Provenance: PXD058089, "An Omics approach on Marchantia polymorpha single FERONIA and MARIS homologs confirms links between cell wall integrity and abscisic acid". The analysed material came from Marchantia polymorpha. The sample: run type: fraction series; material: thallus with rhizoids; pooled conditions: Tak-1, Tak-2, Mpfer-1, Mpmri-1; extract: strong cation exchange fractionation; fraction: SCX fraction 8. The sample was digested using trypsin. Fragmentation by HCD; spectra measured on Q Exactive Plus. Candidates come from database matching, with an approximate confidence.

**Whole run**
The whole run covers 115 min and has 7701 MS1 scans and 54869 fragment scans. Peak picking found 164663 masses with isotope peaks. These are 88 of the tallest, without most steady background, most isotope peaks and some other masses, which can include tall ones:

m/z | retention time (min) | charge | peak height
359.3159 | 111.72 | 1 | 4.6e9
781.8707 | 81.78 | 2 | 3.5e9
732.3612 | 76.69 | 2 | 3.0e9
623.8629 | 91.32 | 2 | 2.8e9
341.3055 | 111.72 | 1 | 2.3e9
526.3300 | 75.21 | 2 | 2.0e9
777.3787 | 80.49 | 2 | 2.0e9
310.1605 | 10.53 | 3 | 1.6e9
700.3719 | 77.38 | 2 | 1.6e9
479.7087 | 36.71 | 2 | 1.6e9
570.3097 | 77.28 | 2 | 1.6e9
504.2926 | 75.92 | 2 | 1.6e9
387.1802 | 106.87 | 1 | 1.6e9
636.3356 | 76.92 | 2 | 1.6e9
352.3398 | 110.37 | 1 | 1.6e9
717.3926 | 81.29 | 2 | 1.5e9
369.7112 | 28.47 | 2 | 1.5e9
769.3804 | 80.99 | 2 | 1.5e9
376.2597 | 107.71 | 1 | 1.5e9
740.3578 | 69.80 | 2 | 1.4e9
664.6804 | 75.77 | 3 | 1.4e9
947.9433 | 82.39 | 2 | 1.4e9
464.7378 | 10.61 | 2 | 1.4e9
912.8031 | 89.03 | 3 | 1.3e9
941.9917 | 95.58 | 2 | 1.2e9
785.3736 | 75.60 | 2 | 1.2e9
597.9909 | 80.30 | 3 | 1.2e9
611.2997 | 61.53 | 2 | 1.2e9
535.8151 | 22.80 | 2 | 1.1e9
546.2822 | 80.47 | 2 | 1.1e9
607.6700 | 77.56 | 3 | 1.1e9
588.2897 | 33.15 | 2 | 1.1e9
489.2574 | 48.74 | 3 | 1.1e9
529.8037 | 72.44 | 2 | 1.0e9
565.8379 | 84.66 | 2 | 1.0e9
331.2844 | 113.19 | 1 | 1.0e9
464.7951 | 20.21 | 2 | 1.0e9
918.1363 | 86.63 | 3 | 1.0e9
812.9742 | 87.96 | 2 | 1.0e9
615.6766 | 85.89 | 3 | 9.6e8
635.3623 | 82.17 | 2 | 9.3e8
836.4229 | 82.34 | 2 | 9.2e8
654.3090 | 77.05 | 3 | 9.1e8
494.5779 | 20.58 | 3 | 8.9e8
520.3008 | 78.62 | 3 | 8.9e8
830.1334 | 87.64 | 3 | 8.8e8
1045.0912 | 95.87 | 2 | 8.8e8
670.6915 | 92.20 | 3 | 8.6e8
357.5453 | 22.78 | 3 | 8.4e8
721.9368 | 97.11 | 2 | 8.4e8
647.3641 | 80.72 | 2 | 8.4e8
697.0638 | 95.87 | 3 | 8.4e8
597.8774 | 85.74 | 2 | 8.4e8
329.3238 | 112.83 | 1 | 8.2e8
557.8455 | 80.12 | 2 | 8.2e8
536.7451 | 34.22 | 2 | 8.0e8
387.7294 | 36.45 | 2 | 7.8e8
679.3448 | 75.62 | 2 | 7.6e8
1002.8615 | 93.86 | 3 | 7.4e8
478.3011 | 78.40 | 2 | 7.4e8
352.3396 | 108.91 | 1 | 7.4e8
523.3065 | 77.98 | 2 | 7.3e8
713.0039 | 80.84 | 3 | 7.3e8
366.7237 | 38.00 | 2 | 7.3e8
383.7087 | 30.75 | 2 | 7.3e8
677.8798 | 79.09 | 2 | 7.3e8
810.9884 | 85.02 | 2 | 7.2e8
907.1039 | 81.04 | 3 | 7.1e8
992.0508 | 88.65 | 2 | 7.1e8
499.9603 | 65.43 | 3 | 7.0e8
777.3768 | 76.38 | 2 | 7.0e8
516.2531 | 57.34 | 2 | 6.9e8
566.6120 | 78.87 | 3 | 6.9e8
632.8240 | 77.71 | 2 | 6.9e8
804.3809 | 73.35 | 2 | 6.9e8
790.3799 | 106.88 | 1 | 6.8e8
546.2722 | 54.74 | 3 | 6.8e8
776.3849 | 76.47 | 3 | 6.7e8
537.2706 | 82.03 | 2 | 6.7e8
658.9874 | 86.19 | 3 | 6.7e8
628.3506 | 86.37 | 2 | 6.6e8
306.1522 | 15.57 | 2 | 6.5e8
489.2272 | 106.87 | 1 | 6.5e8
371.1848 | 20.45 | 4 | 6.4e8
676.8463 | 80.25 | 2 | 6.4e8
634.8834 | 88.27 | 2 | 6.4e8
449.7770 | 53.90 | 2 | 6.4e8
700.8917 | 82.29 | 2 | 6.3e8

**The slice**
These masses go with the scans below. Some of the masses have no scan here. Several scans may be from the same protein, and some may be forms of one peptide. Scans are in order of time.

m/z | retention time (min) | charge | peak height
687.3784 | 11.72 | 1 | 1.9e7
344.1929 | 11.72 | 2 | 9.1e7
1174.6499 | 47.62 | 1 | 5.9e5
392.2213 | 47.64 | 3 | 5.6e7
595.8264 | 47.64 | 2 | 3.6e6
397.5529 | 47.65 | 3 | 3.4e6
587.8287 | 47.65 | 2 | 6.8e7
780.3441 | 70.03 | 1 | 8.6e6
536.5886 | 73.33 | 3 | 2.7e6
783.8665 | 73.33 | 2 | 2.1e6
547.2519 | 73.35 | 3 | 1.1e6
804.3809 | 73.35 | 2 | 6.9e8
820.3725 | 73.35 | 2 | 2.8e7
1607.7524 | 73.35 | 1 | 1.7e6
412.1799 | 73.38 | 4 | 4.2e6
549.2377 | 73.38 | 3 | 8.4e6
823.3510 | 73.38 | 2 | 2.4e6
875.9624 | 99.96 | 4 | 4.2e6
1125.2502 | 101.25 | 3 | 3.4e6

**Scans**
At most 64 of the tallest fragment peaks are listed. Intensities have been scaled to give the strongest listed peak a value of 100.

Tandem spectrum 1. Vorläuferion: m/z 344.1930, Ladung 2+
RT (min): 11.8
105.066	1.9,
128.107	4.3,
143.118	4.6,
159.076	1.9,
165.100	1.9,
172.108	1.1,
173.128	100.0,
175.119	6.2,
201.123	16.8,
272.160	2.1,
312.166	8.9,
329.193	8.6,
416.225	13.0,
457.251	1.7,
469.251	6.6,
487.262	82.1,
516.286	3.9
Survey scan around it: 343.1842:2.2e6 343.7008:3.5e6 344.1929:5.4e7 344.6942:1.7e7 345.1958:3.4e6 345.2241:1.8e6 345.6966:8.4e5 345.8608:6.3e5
Proposed peptides:
1. SIASPGR | very high
Matched peaks: a2 at 173.128, y5 at 487.262, b2 at 201.123, y4 at 416.225, y3-NH3 at 312.166, y3 at 329.193, y5-H2O at 469.251, y1 at 175.119, b3 at 272.160, AS internal at 159.076

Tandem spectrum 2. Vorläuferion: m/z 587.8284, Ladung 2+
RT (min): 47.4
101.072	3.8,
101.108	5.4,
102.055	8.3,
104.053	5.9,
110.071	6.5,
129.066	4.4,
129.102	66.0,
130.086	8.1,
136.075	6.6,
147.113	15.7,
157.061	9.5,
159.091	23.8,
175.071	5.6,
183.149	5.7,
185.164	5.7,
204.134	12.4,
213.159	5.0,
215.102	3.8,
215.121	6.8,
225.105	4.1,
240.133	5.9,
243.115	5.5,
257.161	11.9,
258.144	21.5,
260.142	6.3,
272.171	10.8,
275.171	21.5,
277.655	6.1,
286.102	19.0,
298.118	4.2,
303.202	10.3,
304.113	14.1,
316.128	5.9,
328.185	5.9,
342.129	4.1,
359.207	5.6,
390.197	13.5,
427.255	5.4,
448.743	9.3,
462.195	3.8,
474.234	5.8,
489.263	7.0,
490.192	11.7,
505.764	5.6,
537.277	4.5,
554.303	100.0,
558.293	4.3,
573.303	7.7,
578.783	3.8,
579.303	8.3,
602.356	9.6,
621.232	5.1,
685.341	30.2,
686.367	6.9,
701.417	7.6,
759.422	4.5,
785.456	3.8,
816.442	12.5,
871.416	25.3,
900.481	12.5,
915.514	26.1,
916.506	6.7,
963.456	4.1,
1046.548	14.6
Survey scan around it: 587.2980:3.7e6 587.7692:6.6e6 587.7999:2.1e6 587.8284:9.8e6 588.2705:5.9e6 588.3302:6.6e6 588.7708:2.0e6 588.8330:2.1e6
Proposed peptides:
1. KMVDVLVDQK | very high
Matched peaks: y1-H2O at 129.102, y8 at 915.514, y2-NH3 at 258.144, y2 at 275.171, y1 at 147.113, y9 at 1046.548, y3 at 390.197, y7 at 816.442, b8 at 900.481, y2-H2O at 257.161, y5 at 602.356, y1-NH3 at 130.086, b5 at 573.303, y6 at 701.417, y4 at 489.263, b2 at 260.142, imm M at 104.053, DVL internal at 328.185, b4 at 474.234, b9-H2O 2+ at 505.764, b3 at 359.207, b2-NH3 at 243.115, VDVL internal at 427.255, a1 at 101.108, imm Q at 101.072, b7 at 785.456

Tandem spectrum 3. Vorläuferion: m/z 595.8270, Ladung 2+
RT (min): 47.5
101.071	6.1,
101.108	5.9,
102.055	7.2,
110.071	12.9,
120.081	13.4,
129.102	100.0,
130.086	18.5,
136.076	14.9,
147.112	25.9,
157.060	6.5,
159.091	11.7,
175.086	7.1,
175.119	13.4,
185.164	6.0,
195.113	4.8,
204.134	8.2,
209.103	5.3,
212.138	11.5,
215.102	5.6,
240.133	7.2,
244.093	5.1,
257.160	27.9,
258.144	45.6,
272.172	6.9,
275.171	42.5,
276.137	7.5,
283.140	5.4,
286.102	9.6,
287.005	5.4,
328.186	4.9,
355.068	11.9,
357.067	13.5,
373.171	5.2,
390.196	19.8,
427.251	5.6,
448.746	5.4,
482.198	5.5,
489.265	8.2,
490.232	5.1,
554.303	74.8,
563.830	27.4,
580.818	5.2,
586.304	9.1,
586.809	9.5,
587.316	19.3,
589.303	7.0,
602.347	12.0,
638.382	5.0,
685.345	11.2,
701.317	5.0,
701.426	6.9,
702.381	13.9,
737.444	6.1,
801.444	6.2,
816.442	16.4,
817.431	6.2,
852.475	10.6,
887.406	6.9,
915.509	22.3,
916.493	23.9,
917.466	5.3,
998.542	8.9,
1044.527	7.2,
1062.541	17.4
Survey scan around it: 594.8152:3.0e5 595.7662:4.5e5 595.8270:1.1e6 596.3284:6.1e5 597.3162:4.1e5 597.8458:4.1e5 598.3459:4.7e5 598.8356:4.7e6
Relative to scan 2, this peptide measures about 16.00 Da heavier. Shared peaks include scan 2's y1, y2, y3, y4, y5, y7 and y8. Shifted by that mass: scan 2's b2 to 276.137, b4 to 490.232, b5 to 589.303, b7 to 801.444, y9 to 1062.541.
Proposed peptides:
1. KM(ox)VDVLVDQK | very high
Matched peaks: y1-H2O at 129.102, y2-NH3 at 258.144, y2 at 275.171, y2-H2O at 257.160, y1 at 147.112, y8 at 915.509, y3 at 390.196, parent-NH3 2+ at 587.316, y1-NH3 at 130.086, y9 at 1062.541, y7 at 816.442, b6 at 702.381, y5 at 602.347, b2-CH4SO at 212.138, b8-CH4SO at 852.475, y9-CH4SO at 998.542, y4 at 489.265, b2 at 276.137, b9 at 1044.527, b5 at 589.303, b7 at 801.444, imm Q at 101.071, a1 at 101.108, VDVL internal at 427.251, y3-NH3 at 373.171, b4 at 490.232, b6-CH4SO at 638.382, DVL internal at 328.186

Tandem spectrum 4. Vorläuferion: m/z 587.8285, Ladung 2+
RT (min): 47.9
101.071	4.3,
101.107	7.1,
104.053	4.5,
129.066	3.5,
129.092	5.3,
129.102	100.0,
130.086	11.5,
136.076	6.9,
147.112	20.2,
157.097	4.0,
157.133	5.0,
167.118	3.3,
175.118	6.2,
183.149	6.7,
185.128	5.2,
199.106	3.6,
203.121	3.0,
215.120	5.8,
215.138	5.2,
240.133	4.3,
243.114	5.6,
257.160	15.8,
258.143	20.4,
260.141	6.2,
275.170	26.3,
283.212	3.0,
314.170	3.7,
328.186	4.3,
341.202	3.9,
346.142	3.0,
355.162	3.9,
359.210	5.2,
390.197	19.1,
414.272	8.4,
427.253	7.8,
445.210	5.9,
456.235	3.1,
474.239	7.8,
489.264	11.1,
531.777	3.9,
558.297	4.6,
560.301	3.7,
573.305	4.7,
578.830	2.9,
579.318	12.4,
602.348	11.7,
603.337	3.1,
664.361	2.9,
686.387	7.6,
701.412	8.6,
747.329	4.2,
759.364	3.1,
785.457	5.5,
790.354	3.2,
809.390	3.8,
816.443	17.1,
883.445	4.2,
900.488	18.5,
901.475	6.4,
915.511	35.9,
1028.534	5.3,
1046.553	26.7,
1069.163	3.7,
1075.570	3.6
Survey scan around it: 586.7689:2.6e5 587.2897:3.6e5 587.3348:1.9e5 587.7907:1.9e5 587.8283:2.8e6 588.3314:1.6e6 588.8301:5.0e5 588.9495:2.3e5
The same precursor as scan 2. Shared peaks include scan 2's y2, y3, y4, y5, y6, y7, y8 and y9.
Proposed peptides:
1. KMVDVLVDQK | very high
Matched peaks: y1-H2O at 129.102, y8 at 915.511, y9 at 1046.553, y2 at 275.170, y2-NH3 at 258.143, y1 at 147.112, y3 at 390.197, b8 at 900.488, y7 at 816.443, y2-H2O at 257.160, parent-NH3 2+ at 579.318, y5 at 602.348, y1-NH3 at 130.086, y4 at 489.264, y6 at 701.412, b4 at 474.239, VDVL internal at 427.253, b6 at 686.387, a1 at 101.107, b2 at 260.141, MVDV internal at 445.210, b2-NH3 at 243.114, b7 at 785.457, b9 at 1028.534, b3 at 359.210, b5 at 573.305, imm M at 104.053, imm Q at 101.071, DVL internal at 328.186, b3-H2O at 341.202, VDV internal at 314.170, MVD internal at 346.142

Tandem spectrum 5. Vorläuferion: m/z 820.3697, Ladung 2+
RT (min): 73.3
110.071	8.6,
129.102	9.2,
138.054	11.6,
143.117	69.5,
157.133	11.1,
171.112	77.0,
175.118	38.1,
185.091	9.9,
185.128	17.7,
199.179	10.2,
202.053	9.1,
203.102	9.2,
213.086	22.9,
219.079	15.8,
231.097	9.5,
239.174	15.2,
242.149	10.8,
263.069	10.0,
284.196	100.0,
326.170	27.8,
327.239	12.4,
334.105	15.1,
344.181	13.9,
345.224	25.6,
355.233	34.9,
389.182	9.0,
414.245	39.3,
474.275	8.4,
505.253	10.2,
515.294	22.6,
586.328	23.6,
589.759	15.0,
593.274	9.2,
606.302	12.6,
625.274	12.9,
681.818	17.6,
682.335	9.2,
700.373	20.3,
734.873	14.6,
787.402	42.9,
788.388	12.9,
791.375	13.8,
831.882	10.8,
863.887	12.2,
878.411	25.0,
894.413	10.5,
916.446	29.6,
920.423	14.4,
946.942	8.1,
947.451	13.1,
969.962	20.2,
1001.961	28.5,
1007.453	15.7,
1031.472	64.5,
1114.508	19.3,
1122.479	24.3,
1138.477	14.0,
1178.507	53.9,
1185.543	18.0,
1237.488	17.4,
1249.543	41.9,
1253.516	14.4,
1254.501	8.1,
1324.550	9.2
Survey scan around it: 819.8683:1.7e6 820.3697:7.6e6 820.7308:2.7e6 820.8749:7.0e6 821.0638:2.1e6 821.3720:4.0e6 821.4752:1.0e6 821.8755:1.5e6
Proposed peptides:
1. GILAM(diox)DESNATC(cam)GLR | high
Matched peaks: b3 at 284.196, b2 at 171.112, a2 at 143.117, y1 at 175.118, b4 at 355.233, y3 at 345.224, y8 at 878.411, y10 at 1122.479, y9 at 1007.453, y7 at 791.375, y5 at 606.302, a4 at 327.239, y4 at 505.253

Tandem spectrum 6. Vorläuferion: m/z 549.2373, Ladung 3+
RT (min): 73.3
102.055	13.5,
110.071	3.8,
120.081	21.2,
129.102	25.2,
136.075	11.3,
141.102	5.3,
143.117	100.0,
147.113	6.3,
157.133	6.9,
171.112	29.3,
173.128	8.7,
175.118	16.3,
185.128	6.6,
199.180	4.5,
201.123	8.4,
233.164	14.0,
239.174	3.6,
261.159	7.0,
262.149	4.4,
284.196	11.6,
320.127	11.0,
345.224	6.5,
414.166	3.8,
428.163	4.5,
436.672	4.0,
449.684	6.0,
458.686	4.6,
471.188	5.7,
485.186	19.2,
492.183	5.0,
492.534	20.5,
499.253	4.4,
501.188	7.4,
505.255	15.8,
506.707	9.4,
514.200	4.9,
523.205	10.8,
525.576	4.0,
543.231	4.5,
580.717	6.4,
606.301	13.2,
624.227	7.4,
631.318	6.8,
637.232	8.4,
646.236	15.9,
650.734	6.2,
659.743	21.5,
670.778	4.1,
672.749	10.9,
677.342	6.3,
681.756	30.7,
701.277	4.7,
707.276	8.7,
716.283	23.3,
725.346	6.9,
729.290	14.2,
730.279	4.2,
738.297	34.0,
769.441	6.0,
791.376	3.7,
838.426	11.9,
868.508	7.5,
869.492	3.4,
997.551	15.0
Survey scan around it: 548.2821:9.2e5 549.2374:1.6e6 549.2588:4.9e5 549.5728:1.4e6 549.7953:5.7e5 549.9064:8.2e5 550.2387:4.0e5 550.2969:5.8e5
Proposed peptides: unknown

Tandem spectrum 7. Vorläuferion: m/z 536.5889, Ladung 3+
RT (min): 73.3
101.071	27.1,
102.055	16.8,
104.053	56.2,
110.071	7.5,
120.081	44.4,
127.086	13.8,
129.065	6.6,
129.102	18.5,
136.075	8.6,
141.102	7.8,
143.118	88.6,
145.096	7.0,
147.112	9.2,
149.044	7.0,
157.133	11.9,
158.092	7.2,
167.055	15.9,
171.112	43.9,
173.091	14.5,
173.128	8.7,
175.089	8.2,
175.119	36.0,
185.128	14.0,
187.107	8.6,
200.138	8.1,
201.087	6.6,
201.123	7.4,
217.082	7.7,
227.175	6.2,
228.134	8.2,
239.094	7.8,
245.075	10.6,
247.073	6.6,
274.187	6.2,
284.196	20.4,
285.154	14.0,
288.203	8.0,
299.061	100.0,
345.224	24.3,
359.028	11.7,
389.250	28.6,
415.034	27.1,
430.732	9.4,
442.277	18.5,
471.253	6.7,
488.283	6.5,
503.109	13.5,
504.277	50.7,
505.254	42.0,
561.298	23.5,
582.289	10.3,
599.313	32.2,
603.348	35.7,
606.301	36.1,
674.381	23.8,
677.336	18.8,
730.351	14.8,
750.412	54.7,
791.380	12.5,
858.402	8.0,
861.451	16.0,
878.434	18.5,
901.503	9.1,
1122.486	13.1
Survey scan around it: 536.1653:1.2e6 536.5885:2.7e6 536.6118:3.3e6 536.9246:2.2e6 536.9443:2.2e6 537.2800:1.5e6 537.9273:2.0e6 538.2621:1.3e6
Against scan 5, the neutral mass is about 31.98 Da lighter. The peaks in common include scan 5's b2, b3, y1, y3, y4, y5, y7 and y10.
Proposed peptides:
1. GILAMDESNATC(cam)GLR | very high
Matched peaks: a2 at 143.118, imm M at 104.053, b2 at 171.112, y4 at 505.254, y5 at 606.301, y1 at 175.119, y3 at 345.224, b3 at 284.196, y6 at 677.336, imm E at 102.055, y10 at 1122.486, y7 at 791.380, y2 at 288.203, y1-NH3 at 158.092

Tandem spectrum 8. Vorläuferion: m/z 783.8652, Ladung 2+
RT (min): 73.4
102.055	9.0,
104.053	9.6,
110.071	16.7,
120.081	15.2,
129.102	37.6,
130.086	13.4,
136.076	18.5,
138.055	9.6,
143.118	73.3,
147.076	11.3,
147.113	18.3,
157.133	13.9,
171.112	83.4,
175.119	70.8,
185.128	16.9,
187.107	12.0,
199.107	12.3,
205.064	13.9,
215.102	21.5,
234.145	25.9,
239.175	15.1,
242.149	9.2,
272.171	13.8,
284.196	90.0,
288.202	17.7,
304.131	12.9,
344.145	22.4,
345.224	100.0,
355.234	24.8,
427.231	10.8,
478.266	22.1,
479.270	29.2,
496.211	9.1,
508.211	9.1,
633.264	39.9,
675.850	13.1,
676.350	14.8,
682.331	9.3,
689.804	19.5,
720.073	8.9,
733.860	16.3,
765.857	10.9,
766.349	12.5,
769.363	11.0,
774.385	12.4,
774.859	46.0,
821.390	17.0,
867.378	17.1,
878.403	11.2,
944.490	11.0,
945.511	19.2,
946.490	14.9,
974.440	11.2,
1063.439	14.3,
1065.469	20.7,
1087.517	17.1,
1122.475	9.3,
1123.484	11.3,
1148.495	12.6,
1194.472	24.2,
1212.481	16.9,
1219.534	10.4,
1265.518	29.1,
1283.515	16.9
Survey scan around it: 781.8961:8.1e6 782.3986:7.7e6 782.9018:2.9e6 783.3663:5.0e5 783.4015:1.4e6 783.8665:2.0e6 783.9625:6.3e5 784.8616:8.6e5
Relative to scan 7, this peptide measures about 41.03 Da lighter. The peaks in common include scan 7's b2, b3, y1, y2 and y3.
Proposed peptides:
1. GILAM(ox)DESNATCGLR | very high
Matched peaks: y3 at 345.224, b3 at 284.196, b2 at 171.112, a2 at 143.118, y1 at 175.119, parent-H2O 2+ at 774.859, y12-H2O 2+ at 633.264, y12-H2O at 1265.518, b4 at 355.234, y11-H2O at 1194.472, y10 at 1065.469, y13-H2O 2+ at 689.804, y2 at 288.202, y8 at 821.390, LA internal at 185.128, LA-CO internal at 157.133, TC internal at 205.064, y11-CH4SO at 1148.495, y12-CH4SO at 1219.534, imm M at 104.053, imm E at 102.055

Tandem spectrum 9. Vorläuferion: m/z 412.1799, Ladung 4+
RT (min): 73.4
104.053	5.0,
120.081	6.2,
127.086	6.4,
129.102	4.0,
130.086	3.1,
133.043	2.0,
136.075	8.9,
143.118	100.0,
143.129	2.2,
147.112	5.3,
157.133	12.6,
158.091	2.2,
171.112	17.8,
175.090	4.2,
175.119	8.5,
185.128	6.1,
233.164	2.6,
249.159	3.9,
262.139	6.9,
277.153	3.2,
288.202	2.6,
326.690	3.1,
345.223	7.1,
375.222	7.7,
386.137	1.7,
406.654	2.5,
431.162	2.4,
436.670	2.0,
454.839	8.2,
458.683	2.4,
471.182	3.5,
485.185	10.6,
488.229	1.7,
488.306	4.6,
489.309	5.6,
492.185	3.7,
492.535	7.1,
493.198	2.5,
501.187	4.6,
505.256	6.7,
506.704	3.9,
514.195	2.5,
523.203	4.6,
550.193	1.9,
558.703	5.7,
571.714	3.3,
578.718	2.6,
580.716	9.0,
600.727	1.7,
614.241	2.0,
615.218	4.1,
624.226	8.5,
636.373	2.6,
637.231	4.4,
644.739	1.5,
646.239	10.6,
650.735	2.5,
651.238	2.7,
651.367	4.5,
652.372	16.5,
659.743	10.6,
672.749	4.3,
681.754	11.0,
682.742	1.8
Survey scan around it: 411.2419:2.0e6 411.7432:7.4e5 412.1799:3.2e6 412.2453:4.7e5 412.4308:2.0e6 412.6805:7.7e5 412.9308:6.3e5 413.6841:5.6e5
Relative to scan 7, the neutral mass is about 37.95 Da heavier. Shared peaks include scan 7's b2, y1, y2, y3 and y4.
Proposed peptides:
1. GILAMDESNATC(cam)GLR with a calcium ion in place of two protons (+37.947 Da); the site is not settled | high
Matched peaks: a2 at 143.118, b2 at 171.112, LA-CO internal at 157.133, y12 2+ at 681.754, y11 2+ at 646.239, y10 2+ at 580.716, y1 at 175.119, y3 at 345.223, y4 at 505.256, LA internal at 185.128, imm M at 104.053, y9 2+ at 523.203, y11-H2O 2+ at 637.231, y12-H2O 2+ at 672.749, y10-H2O 2+ at 571.714, y2 at 288.202, y9-H2O 2+ at 514.195, y1-NH3 at 158.091, imm C(cam) at 133.043, y4-NH3 at 488.229

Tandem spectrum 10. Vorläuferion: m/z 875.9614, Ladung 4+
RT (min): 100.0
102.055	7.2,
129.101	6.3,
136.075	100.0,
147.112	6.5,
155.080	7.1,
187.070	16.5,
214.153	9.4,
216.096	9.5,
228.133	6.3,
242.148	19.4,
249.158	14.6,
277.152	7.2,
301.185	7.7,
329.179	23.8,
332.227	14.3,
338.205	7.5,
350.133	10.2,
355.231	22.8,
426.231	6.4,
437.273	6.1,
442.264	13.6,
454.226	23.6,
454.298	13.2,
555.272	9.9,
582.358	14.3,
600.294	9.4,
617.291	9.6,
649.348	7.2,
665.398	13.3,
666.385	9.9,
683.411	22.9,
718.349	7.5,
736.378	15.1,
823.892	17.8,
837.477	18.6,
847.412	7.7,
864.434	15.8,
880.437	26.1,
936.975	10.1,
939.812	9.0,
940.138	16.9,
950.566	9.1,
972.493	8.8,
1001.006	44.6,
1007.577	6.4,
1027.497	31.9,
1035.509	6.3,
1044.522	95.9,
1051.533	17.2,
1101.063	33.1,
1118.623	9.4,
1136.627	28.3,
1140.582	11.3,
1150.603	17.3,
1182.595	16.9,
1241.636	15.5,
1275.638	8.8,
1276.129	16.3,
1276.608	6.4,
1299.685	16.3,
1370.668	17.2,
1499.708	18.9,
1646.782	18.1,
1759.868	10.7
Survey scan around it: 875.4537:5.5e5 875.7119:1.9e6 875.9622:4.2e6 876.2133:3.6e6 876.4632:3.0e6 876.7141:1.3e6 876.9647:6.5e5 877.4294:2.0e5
Proposed peptides:
1. QLLVQTPGLGEYISGAILFEETLYQSTTDGKK at M+1 | very high
Matched peaks: imm Y at 136.075, y19 2+ at 1044.522, y18 2+ at 1001.006, y20 2+ at 1101.063, y9 at 1027.497, b11 at 1136.627, y15 2+ at 880.437, VQT internal at 329.179, PGLGE internal at 454.226, b6 at 683.411, b3 at 355.231, b2 at 242.148, y13 at 1499.708, b8 at 837.477, y14 at 1646.782, y14 2+ at 823.892, y12 at 1370.668, y21 2+ at 1182.595, GE internal at 187.070, y23 2+ isotope at 1276.129, b12 at 1299.685, y8 at 864.434, y11 at 1241.636, y7 at 736.378, YI-CO internal at 249.158, b5 at 582.358, y3 at 332.227, LVQT internal at 442.264, b6-H2O at 665.398, b4 at 454.298, y10 at 1140.582, y15 at 1759.868, GEY internal at 350.133, y16 2+ at 936.975, b6-NH3 at 666.385, PGLGEY internal at 617.291, QS internal at 216.096, b11-H2O at 1118.623, a2 at 214.153, b9 at 950.566, y26 3+ at 939.812, y23 2+ at 1275.638, y17 2+ at 972.493, y8-NH3 at 847.412, b3-NH3 at 338.205, YI internal at 277.152, y6 at 649.348, imm E at 102.055, PG internal at 155.080, y1 at 147.112, VQTP internal at 426.231, b10 at 1007.577, y1-H2O at 129.101, VQ internal at 228.133, y19-H2O 2+ at 1035.509, b4-NH3 at 437.273

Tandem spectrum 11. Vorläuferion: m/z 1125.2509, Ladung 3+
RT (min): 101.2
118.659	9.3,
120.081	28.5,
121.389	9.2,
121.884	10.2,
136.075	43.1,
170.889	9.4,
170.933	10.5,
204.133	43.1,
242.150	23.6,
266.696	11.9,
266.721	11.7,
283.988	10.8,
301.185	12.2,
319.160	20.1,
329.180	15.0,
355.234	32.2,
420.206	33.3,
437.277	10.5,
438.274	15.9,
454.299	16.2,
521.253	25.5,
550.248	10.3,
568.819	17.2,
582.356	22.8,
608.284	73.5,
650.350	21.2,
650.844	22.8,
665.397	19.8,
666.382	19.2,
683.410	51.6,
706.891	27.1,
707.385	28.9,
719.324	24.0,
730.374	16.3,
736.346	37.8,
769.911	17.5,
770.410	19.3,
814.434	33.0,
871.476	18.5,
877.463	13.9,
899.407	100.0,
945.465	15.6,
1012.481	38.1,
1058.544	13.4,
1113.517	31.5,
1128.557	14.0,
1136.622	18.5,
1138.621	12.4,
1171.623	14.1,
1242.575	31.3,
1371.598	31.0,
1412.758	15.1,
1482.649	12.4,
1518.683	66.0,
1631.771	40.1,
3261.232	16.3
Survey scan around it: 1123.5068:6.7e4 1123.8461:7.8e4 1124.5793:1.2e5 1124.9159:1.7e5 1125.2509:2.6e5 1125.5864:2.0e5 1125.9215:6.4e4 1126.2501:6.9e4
Proposed peptides:
1. QLLVQTPGLGEYISGAILFEETLYQSTTDGK at M+2 | very high
Matched peaks: y8 at 899.407, y6 at 608.284, y13 at 1518.683, b6 at 683.410, imm Y at 136.075, y2 at 204.133, y14 at 1631.771, y9 at 1012.481, y7 at 736.346, y4 at 420.206, b3 at 355.234, y11 at 1242.575, imm F at 120.081, y5 at 521.253, y7-NH3 at 719.324, b2 at 242.150, b5 at 582.356, y3 at 319.160, b6-H2O at 665.397, b6-NH3 at 666.382, b11 at 1136.622, b4 at 454.299, b13 at 1412.758, VQT internal at 329.180, b4-NH3 at 437.277

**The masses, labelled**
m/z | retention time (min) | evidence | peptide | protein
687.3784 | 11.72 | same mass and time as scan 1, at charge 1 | SIASPGR | Fructose-bisphosphate aldolase (A0A176W271)
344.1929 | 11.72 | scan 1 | SIASPGR | Fructose-bisphosphate aldolase (A0A176W271)
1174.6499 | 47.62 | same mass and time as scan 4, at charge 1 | KMVDVLVDQK | Fructose-bisphosphate aldolase (A0A176W271)
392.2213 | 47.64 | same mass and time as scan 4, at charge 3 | KMVDVLVDQK | Fructose-bisphosphate aldolase (A0A176W271)
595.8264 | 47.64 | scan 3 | KM(ox)VDVLVDQK | Fructose-bisphosphate aldolase (A0A176W271)
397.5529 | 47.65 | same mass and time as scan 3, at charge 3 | KM(ox)VDVLVDQK | Fructose-bisphosphate aldolase (A0A176W271)
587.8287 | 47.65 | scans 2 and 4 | KMVDVLVDQK | Fructose-bisphosphate aldolase (A0A176W271)
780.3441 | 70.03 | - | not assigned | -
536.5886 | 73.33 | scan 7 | GILAMDESNATC(cam)GLR | Fructose-bisphosphate aldolase (A0A176W271)
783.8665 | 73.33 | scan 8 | GILAM(ox)DESNATCGLR | Fructose-bisphosphate aldolase (A0A176W271)
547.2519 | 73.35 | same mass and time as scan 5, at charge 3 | GILAM(diox)DESNATC(cam)GLR | Fructose-bisphosphate aldolase (A0A176W271)
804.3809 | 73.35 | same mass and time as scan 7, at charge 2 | GILAMDESNATC(cam)GLR | Fructose-bisphosphate aldolase (A0A176W271)
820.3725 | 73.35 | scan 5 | GILAM(diox)DESNATC(cam)GLR | Fructose-bisphosphate aldolase (A0A176W271)
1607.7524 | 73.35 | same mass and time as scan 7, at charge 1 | GILAMDESNATC(cam)GLR | Fructose-bisphosphate aldolase (A0A176W271)
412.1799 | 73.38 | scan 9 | GILAMDESNATC(cam)GLR, carrying a calcium ion in place of two protons (+37.947 Da) at an undetermined site | Fructose-bisphosphate aldolase (A0A176W271)
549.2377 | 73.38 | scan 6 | not assigned | -
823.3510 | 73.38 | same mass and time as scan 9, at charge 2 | GILAMDESNATC(cam)GLR with a calcium ion in place of two protons (+37.947 Da) (unlocalised) | Fructose-bisphosphate aldolase (A0A176W271)
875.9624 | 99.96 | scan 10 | QLLVQTPGLGEYISGAILFEETLYQSTTDGKK at M+1 | Fructose-bisphosphate aldolase (A0A176W271)
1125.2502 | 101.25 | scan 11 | QLLVQTPGLGEYISGAILFEETLYQSTTDGK at M+2 | Fructose-bisphosphate aldolase (A0A176W271)

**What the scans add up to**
- Scans 1, 2, 3, 4, 5, 7, 8, 9, 10 and 11: 5 peptides of Fructose-bisphosphate aldolase (AXG93_4542s1060, A0A176W271). These scans cover residues 61-82 and 100-140 of its 398 residues.